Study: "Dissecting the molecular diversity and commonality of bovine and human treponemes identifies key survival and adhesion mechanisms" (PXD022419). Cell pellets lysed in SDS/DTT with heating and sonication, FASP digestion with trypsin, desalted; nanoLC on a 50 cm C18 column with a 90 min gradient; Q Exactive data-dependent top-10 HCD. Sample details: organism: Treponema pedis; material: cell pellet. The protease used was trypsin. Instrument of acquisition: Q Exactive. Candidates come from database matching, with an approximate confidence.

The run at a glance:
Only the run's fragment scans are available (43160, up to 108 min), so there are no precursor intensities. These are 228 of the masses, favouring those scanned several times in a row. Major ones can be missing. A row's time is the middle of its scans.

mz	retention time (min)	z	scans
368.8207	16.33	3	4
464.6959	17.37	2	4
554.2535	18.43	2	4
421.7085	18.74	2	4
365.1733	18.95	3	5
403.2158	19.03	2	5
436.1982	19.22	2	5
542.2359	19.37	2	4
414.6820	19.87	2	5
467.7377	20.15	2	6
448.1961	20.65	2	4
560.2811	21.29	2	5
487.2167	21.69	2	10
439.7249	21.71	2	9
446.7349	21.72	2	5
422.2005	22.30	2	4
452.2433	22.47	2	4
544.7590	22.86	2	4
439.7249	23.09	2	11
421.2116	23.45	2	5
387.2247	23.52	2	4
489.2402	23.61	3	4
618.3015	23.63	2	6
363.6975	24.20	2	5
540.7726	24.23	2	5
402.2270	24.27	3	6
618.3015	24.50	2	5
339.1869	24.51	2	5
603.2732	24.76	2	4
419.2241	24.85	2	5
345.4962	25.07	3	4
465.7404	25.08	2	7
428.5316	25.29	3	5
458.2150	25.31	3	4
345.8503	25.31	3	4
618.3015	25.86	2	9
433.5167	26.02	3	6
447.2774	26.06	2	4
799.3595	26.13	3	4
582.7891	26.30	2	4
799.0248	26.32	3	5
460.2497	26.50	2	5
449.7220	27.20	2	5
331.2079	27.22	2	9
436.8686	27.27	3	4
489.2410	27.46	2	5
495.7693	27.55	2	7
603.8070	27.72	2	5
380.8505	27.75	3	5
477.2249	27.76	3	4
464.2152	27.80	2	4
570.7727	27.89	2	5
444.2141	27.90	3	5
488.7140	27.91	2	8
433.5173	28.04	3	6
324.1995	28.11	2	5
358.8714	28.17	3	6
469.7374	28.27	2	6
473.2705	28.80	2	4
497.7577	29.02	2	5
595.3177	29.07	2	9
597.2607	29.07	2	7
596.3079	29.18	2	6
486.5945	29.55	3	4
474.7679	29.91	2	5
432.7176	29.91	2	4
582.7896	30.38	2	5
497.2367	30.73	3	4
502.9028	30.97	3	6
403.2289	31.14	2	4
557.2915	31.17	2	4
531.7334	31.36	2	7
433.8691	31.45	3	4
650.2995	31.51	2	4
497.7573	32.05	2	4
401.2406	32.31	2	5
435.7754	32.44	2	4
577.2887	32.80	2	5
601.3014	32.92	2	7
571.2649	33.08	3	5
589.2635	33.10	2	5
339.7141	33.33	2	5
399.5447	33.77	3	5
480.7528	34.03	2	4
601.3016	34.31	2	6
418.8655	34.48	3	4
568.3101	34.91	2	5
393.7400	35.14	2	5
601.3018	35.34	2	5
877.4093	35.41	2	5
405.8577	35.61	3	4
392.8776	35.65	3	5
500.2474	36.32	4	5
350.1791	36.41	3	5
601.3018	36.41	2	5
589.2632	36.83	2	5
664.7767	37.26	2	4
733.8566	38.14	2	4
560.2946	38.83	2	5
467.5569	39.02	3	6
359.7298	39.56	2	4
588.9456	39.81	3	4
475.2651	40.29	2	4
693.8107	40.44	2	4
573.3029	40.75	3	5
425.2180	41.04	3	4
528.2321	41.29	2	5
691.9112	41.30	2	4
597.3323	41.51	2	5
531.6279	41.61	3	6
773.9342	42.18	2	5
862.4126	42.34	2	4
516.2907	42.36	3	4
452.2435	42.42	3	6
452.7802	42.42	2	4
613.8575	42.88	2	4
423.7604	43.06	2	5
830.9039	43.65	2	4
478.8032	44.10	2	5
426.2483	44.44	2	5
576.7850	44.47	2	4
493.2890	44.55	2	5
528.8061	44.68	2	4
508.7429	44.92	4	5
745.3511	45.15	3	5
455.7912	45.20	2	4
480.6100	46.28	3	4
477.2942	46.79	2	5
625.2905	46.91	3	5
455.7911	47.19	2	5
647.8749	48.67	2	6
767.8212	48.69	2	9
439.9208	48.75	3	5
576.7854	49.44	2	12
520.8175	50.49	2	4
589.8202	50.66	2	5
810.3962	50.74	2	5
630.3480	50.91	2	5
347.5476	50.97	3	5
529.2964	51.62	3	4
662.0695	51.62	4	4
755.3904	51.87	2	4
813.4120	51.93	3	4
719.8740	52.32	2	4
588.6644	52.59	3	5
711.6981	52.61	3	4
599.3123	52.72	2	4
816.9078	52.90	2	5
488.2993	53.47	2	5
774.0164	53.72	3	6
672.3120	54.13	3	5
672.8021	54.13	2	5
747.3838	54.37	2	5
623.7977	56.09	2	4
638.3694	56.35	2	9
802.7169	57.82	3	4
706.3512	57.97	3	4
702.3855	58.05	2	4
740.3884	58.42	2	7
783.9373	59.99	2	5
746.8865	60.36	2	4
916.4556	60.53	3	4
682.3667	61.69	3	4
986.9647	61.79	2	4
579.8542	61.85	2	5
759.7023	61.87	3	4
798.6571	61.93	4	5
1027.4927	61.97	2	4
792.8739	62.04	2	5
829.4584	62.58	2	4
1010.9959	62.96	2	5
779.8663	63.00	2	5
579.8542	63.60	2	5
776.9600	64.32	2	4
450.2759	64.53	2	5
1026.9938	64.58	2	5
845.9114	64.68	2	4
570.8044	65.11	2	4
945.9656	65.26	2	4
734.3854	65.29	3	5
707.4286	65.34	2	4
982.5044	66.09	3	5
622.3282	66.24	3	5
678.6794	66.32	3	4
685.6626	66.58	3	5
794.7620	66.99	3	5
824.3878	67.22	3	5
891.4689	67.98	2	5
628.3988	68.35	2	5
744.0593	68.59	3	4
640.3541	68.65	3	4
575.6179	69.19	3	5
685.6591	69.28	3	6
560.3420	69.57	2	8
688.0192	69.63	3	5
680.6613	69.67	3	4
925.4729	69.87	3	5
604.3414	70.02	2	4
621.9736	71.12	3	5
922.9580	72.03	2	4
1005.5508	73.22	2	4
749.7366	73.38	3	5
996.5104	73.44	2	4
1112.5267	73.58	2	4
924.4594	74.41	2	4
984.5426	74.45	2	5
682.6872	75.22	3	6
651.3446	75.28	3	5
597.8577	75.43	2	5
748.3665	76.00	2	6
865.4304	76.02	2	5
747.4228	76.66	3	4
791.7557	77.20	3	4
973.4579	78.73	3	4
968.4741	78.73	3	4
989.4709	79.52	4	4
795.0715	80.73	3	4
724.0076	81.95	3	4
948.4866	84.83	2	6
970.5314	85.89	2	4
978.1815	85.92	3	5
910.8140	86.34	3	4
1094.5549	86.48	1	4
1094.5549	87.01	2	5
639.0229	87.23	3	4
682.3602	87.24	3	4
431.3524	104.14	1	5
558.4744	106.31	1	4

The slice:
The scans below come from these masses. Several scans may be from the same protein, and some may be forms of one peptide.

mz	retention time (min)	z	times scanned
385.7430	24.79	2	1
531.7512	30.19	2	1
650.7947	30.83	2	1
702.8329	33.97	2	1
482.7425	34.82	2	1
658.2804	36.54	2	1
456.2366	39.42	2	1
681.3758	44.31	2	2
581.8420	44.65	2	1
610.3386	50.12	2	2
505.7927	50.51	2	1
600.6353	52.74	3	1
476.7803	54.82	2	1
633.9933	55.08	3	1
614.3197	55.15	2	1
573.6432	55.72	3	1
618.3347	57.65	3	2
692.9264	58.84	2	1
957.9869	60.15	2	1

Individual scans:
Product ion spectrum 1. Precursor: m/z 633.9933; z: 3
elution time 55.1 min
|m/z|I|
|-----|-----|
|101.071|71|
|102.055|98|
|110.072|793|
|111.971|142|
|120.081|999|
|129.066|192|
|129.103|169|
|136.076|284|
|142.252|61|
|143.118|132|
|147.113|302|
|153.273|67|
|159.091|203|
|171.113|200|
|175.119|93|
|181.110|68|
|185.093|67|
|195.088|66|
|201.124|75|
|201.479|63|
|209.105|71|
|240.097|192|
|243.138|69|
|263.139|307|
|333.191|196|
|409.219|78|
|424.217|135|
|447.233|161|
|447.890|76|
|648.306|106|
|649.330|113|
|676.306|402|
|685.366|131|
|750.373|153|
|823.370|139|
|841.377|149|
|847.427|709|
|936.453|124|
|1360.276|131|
Hits:
* EQDLAHFLVPTTTNWK - probable
Peak annotations:
m/z 101.071: Q immonium
m/z 102.055: a1
m/z 110.072: H immonium
m/z 120.081: F immonium
m/z 129.103: y1-18
m/z 147.113: y1
m/z 159.091: W immonium
m/z 240.097: b2-18
m/z 333.191: y2
m/z 424.217: y7^2
m/z 447.233: y3
m/z 649.330: y5
m/z 676.306: b6-18
m/z 750.373: y6
m/z 823.370: b7-18
m/z 841.377: b7
m/z 847.427: y7
m/z 936.453: b8-18

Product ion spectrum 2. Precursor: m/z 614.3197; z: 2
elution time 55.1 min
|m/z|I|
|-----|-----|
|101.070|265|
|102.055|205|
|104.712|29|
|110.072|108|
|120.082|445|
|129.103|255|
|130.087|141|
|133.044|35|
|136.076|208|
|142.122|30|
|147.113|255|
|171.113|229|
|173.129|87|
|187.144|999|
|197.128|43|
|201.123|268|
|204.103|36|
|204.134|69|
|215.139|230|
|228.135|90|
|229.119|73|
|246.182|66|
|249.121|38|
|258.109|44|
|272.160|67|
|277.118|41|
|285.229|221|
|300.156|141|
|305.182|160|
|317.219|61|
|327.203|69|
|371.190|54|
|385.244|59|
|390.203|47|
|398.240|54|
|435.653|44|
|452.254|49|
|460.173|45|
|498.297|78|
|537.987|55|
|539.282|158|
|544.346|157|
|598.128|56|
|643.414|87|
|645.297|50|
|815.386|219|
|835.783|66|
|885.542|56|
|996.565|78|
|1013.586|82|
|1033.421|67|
Hits:
* IGEIFESFTGK - confident
Peak annotations:
m/z 102.055: E immonium
m/z 120.082: F immonium
m/z 129.103: y1-18
m/z 130.087: y1-17
m/z 147.113: y1
m/z 171.113: b2
m/z 204.134: y2
m/z 272.160: a3
m/z 300.156: b3
m/z 305.182: y3
m/z 390.203: int EIF
m/z 452.254: y4
m/z 539.282: y5
m/z 815.386: y7
Likely also present: TIQELVNLAVK [z=2] - b2 215.139, y2 246.182, y3 317.219, y5 544.346, y6 643.414, y8 885.542

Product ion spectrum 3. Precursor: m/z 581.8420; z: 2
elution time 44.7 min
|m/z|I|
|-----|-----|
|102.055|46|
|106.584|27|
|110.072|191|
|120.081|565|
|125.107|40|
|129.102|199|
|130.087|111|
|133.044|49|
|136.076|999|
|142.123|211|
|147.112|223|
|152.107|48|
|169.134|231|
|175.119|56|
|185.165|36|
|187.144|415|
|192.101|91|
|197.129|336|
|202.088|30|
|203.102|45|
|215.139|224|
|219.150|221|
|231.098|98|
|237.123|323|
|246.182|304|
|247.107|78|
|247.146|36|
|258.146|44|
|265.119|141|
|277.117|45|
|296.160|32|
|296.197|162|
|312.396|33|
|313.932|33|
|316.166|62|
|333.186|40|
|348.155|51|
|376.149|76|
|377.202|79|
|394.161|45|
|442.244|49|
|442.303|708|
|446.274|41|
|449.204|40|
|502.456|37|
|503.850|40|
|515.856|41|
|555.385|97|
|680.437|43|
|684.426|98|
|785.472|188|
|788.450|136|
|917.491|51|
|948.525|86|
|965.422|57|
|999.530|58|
Hits:
* LTYTELPVVK - confident
Peak annotations:
m/z 102.055: E immonium
m/z 129.102: y1-18
m/z 130.087: y1-17
m/z 136.076: Y immonium
m/z 147.112: y1
m/z 187.144: a2
m/z 197.129: b2-18
m/z 203.102: int TE-28
m/z 215.139: b2
m/z 231.098: int TE
m/z 237.123: int TY-28
m/z 246.182: y2
m/z 247.107: int TY-18
m/z 265.119: int TY
m/z 296.197: int PVV
m/z 376.149: int YTE-18
m/z 394.161: int YTE
m/z 442.303: y4
m/z 555.385: y5
m/z 684.426: y6
m/z 785.472: y7
m/z 917.491: b8
m/z 948.525: y8

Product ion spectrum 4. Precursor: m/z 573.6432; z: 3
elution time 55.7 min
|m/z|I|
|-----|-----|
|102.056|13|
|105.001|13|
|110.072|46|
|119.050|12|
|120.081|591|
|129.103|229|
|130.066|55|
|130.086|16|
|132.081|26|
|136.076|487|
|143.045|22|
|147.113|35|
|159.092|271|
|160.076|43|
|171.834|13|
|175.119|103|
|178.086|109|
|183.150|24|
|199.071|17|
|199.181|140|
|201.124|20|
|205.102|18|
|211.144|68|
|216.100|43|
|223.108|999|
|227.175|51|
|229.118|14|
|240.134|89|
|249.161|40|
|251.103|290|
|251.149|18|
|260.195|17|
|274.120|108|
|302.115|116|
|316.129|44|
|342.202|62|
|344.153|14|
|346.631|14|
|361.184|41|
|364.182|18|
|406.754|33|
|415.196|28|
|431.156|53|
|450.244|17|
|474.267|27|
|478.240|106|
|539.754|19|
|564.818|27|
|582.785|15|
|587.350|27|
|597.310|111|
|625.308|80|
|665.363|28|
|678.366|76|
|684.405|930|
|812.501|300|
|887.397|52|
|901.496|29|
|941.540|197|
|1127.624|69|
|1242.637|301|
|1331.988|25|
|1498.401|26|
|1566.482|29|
Hits:
* SYIIDWEKPLIGER - confident
Peak annotations:
m/z 102.056: E immonium
m/z 136.076: Y immonium
m/z 159.092: W immonium
m/z 175.119: y1
m/z 183.150: int PL-28
m/z 199.181: int II-28
m/z 201.124: int ID-28
m/z 211.144: int PL
m/z 223.108: a2
m/z 227.175: int II
m/z 229.118: int ID
m/z 251.103: b2
m/z 274.120: int DW-28
m/z 302.115: int DW
m/z 316.129: int WE
m/z 342.202: int IID
m/z 344.153: y3-17
m/z 361.184: y3
m/z 406.754: y7^2
m/z 415.196: int IDW
m/z 431.156: int DWE
m/z 474.267: y4
m/z 587.350: y5
m/z 678.366: y11^2
m/z 684.405: y6
m/z 812.501: y7
m/z 941.540: y8
m/z 1127.624: y9

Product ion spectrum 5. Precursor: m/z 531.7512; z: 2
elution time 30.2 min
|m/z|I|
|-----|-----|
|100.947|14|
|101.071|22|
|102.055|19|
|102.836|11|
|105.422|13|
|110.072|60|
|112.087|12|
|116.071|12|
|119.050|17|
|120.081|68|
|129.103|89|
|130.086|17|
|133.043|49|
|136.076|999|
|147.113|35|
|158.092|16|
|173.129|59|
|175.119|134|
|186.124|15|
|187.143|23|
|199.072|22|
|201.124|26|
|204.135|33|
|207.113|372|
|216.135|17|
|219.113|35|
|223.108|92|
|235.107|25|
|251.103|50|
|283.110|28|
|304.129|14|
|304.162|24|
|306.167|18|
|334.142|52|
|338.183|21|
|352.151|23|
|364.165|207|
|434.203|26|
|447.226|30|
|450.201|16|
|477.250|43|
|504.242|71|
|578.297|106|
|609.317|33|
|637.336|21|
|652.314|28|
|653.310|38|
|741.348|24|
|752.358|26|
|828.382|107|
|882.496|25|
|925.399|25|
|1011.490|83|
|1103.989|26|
Hits:
* AYSYTLC[+57.0215]GK - confident
Peak annotations:
m/z 129.103: y1-18
m/z 130.086: y1-17
m/z 133.043: C(cam) immonium
m/z 136.076: Y immonium
m/z 147.113: y1
m/z 186.124: y2-18
m/z 204.135: y2
m/z 207.113: a2
m/z 223.108: int YS-28
m/z 235.107: b2
m/z 251.103: int YS
m/z 304.129: b3-18
m/z 334.142: int SYT-18
m/z 352.151: int SYT
m/z 364.165: y3
m/z 477.250: y4
m/z 578.297: y5
m/z 828.382: y7

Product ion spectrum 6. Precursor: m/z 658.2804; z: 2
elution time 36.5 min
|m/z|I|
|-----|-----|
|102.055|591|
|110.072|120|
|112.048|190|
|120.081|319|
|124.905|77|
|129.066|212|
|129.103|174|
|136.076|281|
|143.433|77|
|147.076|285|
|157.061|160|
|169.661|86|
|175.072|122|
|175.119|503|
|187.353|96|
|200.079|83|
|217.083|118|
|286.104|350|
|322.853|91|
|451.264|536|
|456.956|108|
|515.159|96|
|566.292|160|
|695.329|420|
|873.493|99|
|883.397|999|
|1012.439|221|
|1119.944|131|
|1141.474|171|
Hits:
* SSEEGMEDYIR - confident
Peak annotations:
m/z 102.055: E immonium
m/z 136.076: Y immonium
m/z 147.076: a2
m/z 157.061: b2-18
m/z 175.072: b2
m/z 175.119: y1
m/z 217.083: int SE
m/z 286.104: b3-18
m/z 451.264: y3
m/z 566.292: y4
m/z 695.329: y5
m/z 883.397: y7
m/z 1012.439: y8
m/z 1141.474: y9

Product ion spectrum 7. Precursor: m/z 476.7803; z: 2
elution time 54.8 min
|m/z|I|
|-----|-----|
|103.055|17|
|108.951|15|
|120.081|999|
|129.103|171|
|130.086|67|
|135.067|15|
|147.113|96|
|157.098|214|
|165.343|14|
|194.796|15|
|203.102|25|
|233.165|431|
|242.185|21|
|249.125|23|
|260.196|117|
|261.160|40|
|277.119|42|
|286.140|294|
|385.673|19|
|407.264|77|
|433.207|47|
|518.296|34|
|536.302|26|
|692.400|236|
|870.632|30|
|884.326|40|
Hits:
* FIGVEFLK - confident
Peak annotations:
m/z 120.081: F immonium
m/z 129.103: y1-18
m/z 130.086: y1-17
m/z 147.113: y1
m/z 157.098: int GV
m/z 233.165: a2
m/z 242.185: y2-18
m/z 249.125: int EF-28
m/z 260.196: y2
m/z 261.160: b2
m/z 277.119: int EF
m/z 286.140: int GVE
m/z 407.264: y3
m/z 433.207: int GVEF
m/z 518.296: y4-18
m/z 536.302: y4
m/z 692.400: y6

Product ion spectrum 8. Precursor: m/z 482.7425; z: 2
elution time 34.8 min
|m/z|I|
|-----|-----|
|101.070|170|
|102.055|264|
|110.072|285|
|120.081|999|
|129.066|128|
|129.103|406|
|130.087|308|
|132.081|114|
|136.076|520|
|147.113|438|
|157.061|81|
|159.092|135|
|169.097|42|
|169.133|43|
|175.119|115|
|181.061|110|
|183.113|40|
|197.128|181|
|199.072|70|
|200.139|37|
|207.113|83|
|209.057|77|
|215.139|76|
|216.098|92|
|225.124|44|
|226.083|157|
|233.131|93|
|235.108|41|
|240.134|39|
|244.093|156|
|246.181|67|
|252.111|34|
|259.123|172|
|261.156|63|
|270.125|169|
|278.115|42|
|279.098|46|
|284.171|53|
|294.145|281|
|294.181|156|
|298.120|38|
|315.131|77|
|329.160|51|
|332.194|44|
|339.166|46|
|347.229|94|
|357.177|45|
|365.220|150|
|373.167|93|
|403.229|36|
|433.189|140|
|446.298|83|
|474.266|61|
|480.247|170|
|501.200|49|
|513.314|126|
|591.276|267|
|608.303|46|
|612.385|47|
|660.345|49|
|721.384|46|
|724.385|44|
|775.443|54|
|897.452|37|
Hits:
* ENLQDAFK - confident
Peak annotations:
m/z 101.070: Q immonium
m/z 102.055: a1
m/z 120.081: F immonium
m/z 129.103: y1-18
m/z 130.087: y1-17
m/z 147.113: y1
m/z 216.098: a2
m/z 226.083: b2-18
m/z 244.093: b2
m/z 294.181: y2
m/z 315.131: int QDA
m/z 339.166: b3-18
m/z 357.177: b3
m/z 365.220: y3
m/z 480.247: y4
m/z 591.276: y5-17
m/z 608.303: y5
m/z 721.384: y6

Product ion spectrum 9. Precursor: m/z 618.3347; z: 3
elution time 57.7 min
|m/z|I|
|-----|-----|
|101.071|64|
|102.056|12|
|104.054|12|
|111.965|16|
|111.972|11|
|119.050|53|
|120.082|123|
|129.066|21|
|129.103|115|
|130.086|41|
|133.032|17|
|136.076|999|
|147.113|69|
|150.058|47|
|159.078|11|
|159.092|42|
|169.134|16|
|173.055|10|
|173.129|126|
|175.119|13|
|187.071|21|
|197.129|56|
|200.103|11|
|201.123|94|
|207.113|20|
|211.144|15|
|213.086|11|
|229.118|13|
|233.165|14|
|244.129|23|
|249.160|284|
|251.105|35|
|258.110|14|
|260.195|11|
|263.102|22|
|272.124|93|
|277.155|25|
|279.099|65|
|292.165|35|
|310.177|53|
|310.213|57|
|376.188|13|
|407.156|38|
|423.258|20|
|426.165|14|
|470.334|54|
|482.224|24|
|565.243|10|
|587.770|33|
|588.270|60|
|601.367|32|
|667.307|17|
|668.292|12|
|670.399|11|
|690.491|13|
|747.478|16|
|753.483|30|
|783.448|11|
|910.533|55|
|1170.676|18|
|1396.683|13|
Hits:
* YIGAYDFIYKPVLYK - probable
Peak annotations:
m/z 101.071: int GA-28
m/z 120.082: F immonium
m/z 129.066: int GA
m/z 129.103: y1-18
m/z 130.086: y1-17
m/z 136.076: Y immonium
m/z 147.113: y1
m/z 169.134: int PV-28
m/z 197.129: int PV
m/z 249.160: a2
m/z 263.102: int DF
m/z 277.155: b2
m/z 279.099: int YD
m/z 292.165: y2-18
m/z 310.177: y2
m/z 310.213: int PVL
m/z 376.188: int DFI
m/z 407.156: int GAYD
m/z 423.258: y3
m/z 426.165: int YDF
m/z 747.478: y6
m/z 910.533: y7
m/z 1170.676: y9

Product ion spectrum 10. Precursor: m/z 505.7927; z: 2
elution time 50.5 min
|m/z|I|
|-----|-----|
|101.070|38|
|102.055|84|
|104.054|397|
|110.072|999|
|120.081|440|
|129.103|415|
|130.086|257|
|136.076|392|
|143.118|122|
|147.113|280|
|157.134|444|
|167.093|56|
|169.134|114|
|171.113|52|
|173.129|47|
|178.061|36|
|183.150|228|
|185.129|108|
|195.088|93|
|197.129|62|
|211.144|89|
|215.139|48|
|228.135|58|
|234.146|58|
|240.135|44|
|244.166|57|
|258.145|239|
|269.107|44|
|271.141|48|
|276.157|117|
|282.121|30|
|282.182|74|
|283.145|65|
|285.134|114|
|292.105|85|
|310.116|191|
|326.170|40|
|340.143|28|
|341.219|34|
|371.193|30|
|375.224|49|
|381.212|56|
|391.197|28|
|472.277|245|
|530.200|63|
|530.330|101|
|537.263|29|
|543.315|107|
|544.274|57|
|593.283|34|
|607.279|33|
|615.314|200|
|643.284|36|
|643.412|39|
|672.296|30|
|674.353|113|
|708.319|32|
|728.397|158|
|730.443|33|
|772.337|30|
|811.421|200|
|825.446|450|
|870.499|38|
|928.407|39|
Hits:
* ALPLAYFSK with an M+1 precursor - confident
Peak annotations:
m/z 120.081: F immonium
m/z 129.103: y1-18
m/z 130.086: y1-17
m/z 136.076: Y immonium
m/z 147.113: y1
m/z 157.134: a2
m/z 185.129: b2
m/z 234.146: y2
m/z 282.182: b3
m/z 381.212: y3
m/z 544.274: y4
m/z 615.314: y5
m/z 728.397: y6
m/z 825.446: y7

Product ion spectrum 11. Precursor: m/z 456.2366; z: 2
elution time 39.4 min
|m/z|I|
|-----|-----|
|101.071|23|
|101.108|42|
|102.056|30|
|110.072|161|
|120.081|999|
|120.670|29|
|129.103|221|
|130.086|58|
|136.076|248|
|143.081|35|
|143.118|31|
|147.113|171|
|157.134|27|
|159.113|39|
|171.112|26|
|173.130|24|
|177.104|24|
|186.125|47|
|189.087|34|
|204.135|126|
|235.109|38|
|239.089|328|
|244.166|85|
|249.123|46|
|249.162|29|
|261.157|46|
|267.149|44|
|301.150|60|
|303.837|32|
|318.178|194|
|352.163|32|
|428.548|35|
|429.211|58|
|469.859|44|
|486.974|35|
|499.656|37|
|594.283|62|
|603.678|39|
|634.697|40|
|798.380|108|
Hits:
* IGFFENGK - confident
Peak annotations:
m/z 101.108: K immonium
m/z 102.056: E immonium
m/z 120.081: F immonium
m/z 129.103: y1-18
m/z 130.086: y1-17
m/z 143.118: a2
m/z 147.113: y1
m/z 171.112: b2
m/z 186.125: y2-18
m/z 204.135: y2
m/z 301.150: y3-17
m/z 318.178: b3
m/z 352.163: int GFF
m/z 429.211: y4-18
m/z 594.283: b5
m/z 798.380: y7

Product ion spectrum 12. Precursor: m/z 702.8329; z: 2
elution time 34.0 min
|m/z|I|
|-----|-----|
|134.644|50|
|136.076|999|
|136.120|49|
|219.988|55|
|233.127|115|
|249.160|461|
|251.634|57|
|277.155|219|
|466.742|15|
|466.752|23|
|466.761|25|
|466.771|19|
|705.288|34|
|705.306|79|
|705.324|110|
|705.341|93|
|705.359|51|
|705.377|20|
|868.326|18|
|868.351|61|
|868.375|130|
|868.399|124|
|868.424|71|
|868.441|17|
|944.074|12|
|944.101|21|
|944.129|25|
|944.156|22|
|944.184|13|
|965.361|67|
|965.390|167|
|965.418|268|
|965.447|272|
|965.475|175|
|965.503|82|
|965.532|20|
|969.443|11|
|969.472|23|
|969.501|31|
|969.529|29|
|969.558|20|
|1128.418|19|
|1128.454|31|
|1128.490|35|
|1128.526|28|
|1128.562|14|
Hits:
* LYYPYGASSNNR - probable
Peak annotations:
m/z 136.076: Y immonium
m/z 249.160: a2
m/z 277.155: b2
m/z 705.324: y7
m/z 868.399: y8
m/z 965.447: y9
m/z 1128.490: y10

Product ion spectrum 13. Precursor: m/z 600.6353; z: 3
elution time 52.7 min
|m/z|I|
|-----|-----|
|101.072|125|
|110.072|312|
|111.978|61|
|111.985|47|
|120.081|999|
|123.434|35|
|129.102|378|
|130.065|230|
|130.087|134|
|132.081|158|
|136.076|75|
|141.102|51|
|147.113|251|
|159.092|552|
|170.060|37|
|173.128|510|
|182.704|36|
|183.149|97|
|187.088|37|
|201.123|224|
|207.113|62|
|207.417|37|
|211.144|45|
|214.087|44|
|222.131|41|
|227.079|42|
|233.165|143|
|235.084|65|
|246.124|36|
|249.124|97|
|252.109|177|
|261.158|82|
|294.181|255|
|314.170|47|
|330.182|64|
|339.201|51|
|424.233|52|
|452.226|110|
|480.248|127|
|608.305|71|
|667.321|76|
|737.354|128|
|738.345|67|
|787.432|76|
Hits:
* TVNHPIQSWAWGEFK - probable
Peak annotations:
m/z 101.072: Q immonium
m/z 110.072: H immonium
m/z 120.081: F immonium
m/z 129.102: y1-18
m/z 130.087: y1-17
m/z 147.113: y1
m/z 159.092: W immonium
m/z 173.128: a2
m/z 183.149: int PI-28
m/z 201.123: b2
m/z 211.144: int PI
m/z 252.109: int NH
m/z 294.181: y2
m/z 339.201: int PIQ
m/z 424.233: a4
m/z 452.226: b4
m/z 480.248: y4

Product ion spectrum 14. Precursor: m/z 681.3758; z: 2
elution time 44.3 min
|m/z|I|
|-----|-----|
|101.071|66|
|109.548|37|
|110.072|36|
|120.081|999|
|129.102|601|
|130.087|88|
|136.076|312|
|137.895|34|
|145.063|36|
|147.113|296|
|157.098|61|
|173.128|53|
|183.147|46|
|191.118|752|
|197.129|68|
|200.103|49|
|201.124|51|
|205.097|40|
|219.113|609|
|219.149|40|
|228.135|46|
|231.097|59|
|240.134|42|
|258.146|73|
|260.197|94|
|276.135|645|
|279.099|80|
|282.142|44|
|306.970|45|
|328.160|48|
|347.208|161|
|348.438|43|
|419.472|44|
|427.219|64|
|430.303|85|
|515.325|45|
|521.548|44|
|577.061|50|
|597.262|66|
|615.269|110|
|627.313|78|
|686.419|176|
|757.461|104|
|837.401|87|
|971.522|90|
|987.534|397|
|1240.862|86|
Hits:
* AFGVTEAGAQGIIK - confident
Peak annotations:
m/z 101.071: Q immonium
m/z 120.081: F immonium
m/z 129.102: y1-18
m/z 130.087: y1-17
m/z 147.113: y1
m/z 157.098: int GV
m/z 173.128: int VT-28
m/z 191.118: a2
m/z 200.103: int AQ
m/z 201.124: int VT
m/z 205.097: int FG
m/z 219.113: b2
m/z 231.097: int TE
m/z 240.134: int GVT-18
m/z 258.146: int GVT
m/z 260.197: y2
m/z 276.135: b3
m/z 328.160: int AGAQ
m/z 430.303: y4
m/z 686.419: y7
m/z 757.461: y8

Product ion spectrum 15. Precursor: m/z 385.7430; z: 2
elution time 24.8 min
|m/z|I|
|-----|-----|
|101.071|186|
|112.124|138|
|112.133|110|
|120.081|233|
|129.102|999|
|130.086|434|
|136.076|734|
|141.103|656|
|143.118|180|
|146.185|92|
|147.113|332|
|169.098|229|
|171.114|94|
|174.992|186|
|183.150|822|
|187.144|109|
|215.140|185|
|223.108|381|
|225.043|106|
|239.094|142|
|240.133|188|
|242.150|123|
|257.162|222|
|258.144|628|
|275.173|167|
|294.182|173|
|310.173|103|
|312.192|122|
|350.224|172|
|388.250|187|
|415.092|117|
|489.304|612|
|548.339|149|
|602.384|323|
Hits:
* APITLQK - confident
Peak annotations:
m/z 101.071: Q immonium
m/z 129.102: y1-18
m/z 130.086: y1-17
m/z 141.103: a2
m/z 147.113: y1
m/z 169.098: b2
m/z 257.162: y2-18
m/z 258.144: y2-17
m/z 275.173: y2
m/z 294.182: int PIT-18
m/z 312.192: int PIT
m/z 350.224: y6^2
m/z 388.250: y3
m/z 489.304: y4
m/z 602.384: y5

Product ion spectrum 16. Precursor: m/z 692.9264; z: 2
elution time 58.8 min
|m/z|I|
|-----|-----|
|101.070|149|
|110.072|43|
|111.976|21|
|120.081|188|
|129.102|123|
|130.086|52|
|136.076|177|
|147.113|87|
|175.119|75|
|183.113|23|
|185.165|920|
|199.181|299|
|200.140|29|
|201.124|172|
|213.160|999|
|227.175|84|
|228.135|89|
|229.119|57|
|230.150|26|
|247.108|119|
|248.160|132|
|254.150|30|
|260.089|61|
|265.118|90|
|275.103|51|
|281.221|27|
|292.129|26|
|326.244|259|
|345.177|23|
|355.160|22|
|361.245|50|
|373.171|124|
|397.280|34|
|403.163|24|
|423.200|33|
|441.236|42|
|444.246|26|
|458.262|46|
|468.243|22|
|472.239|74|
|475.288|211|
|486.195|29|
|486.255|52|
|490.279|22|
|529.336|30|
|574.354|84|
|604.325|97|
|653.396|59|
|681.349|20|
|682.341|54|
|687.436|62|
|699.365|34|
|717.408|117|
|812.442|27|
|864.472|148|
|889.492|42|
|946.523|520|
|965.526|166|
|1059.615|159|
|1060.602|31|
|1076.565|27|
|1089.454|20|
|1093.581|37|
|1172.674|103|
Hits:
* VILIGSDLVNITK - confident
Peak annotations:
m/z 129.102: y1-18
m/z 130.086: y1-17
m/z 147.113: y1
m/z 185.165: a2
m/z 199.181: int IL-28
m/z 200.140: int NI-28
m/z 201.124: int DL-28
m/z 213.160: b2
m/z 227.175: int IL
m/z 228.135: int NI
m/z 229.119: int DL
m/z 230.150: y2-18
m/z 248.160: y2
m/z 260.089: int GSD
m/z 326.244: b3
m/z 361.245: y3
m/z 373.171: int IGSD
m/z 397.280: int ILIG
m/z 458.262: y4-17
m/z 475.288: y4
m/z 574.354: y5
m/z 687.436: y6
m/z 889.492: y8
m/z 946.523: y9
m/z 1059.615: y10
m/z 1172.674: y11

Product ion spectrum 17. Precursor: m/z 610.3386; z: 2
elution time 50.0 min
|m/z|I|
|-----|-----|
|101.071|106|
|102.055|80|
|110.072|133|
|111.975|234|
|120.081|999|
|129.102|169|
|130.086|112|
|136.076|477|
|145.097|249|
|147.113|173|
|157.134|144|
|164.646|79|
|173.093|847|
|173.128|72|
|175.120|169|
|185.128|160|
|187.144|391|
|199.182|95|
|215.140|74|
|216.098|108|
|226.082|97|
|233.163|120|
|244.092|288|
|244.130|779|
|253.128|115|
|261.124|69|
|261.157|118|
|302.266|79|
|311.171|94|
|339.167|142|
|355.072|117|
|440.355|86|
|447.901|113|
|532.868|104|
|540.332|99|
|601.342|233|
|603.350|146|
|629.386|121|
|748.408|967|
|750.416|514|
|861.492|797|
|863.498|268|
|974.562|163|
Hits:
* ENLLFLNTGAK - confident
Peak annotations:
m/z 102.055: a1
m/z 120.081: F immonium
m/z 129.102: y1-18
m/z 130.086: y1-17
m/z 147.113: y1
m/z 216.098: a2
m/z 226.082: b2-18
m/z 244.092: b2
m/z 339.167: b3-18
m/z 603.350: y6
m/z 750.416: y7
m/z 863.498: y8
Likely also present: TAALIFAANGIR [z=2] - b2 173.093, y1 175.120, b3 244.130, y6 601.342, y7 748.408, y8 861.492

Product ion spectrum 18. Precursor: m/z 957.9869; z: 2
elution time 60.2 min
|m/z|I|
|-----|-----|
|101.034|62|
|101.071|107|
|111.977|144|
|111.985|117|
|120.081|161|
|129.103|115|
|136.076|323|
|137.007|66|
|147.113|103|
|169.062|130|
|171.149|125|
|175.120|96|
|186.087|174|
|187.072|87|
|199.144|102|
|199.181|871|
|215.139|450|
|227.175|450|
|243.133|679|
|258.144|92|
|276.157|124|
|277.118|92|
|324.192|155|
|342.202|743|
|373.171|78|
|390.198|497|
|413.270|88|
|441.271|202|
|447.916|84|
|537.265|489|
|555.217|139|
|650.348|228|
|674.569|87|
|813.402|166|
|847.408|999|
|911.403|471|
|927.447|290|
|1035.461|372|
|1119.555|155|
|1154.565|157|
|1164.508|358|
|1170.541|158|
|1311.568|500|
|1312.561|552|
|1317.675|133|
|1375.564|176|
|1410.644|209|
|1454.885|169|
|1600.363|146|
Hits:
* LIGQGEYNINYLFNEK - confident
Peak annotations:
m/z 101.071: Q immonium
m/z 120.081: F immonium
m/z 129.103: y1-18
m/z 136.076: Y immonium
m/z 147.113: y1
m/z 199.181: a2
m/z 227.175: b2
m/z 258.144: y2-18
m/z 276.157: y2
m/z 373.171: y3-17
m/z 390.198: y3
m/z 537.265: y4
m/z 650.348: y5
m/z 813.402: y6
m/z 927.447: y7
m/z 1154.565: y9
Likely also present: ELVVVFEGMPSYGGM[+15.9949]AGR [z=2] - y1 175.120, b2 243.133, b3 342.202, b4 441.271, y9 911.403, y13 1375.564

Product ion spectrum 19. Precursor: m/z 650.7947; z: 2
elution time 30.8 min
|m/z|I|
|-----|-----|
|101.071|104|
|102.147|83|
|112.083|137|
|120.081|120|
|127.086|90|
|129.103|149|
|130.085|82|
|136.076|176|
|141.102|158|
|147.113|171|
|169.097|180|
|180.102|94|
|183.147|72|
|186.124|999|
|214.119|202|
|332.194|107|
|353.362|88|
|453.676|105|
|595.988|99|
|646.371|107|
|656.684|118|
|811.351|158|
Hits:
* NVEFSYNDGQK - likely
Peak annotations:
m/z 101.071: Q immonium
m/z 120.081: F immonium
m/z 129.103: y1-18
m/z 130.085: y1-17
m/z 136.076: Y immonium
m/z 147.113: y1
m/z 186.124: a2
m/z 214.119: b2
m/z 332.194: y3
m/z 811.351: y7

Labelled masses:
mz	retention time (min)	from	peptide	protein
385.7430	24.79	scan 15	APITLQK	FemAB (S6A924)
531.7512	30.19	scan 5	AYSYTLC[+57.0215]GK	Aminoglycoside phosphotransferase domain-containing protein (S5ZVD0)
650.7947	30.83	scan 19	NVEFSYNDGQK (uncertain)	a variant or close relative of ABC transporter ATP-binding protein (A0A0B7GZ12), if the peptide is right
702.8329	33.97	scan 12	LYYPYGASSNNR	FemAB (S6A924)
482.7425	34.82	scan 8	ENLQDAFK	Aminoglycoside phosphotransferase domain-containing protein (S5ZVD0)
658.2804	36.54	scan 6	SSEEGMEDYIR	FemAB (S6A924)
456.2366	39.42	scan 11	IGFFENGK	FemAB (S6A924)
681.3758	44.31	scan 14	AFGVTEAGAQGIIK	a variant or close relative of ABC transporter ATP-binding protein (A0A0B7GZ12)
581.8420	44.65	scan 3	LTYTELPVVK	Aminoglycoside phosphotransferase domain-containing protein (S5ZVD0)
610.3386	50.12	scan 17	ENLLFLNTGAK	Aminoglycoside phosphotransferase domain-containing protein (S5ZVD0)
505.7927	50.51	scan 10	ALPLAYFSK with an M+1 precursor	a variant or close relative of ABC transporter ATP-binding protein (A0A0B7GZ12)
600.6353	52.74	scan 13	TVNHPIQSWAWGEFK	FemAB (S6A924)
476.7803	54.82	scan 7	FIGVEFLK	Aminoglycoside phosphotransferase domain-containing protein (S5ZVD0)
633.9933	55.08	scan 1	EQDLAHFLVPTTTNWK	Aminoglycoside phosphotransferase domain-containing protein (S5ZVD0)
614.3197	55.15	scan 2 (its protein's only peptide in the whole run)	IGEIFESFTGK	Uncharacterized protein (S6A085) (rests on one peptide)
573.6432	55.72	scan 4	SYIIDWEKPLIGER	Aminoglycoside phosphotransferase domain-containing protein (S5ZVD0)
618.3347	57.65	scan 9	YIGAYDFIYKPVLYK	FemAB (S6A924)
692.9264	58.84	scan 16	VILIGSDLVNITK	Aminoglycoside phosphotransferase domain-containing protein (S5ZVD0)
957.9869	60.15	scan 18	LIGQGEYNINYLFNEK	Aminoglycoside phosphotransferase domain-containing protein (S5ZVD0)

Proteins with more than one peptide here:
- Scans 1, 3, 4, 5, 7, 8, 16, 17 and 18: 9 peptides of Aminoglycoside phosphotransferase domain-containing protein (TPE_1761, S5ZVD0, Treponema pedis). These scans cover residues 61-71, 100-120, 172-181, 201-216, 253-261, 379-408 and 476-483 of its 495 residues.
- Scans 6, 9, 11, 12, 13 and 15: 6 peptides of FemAB (TPE_2360, S6A924, Treponema pedis). These scans cover residues 18-32, 42-49, 80-86, 184-194, 249-260 and 318-332 of its 350 residues.
- Scans 10 and 14: 2 peptides of ABC transporter ATP-binding protein (FUT82_03055, A0A0B7GZ12, Treponema phagedenis) or of its close relatives. Scan 19 may belong here too.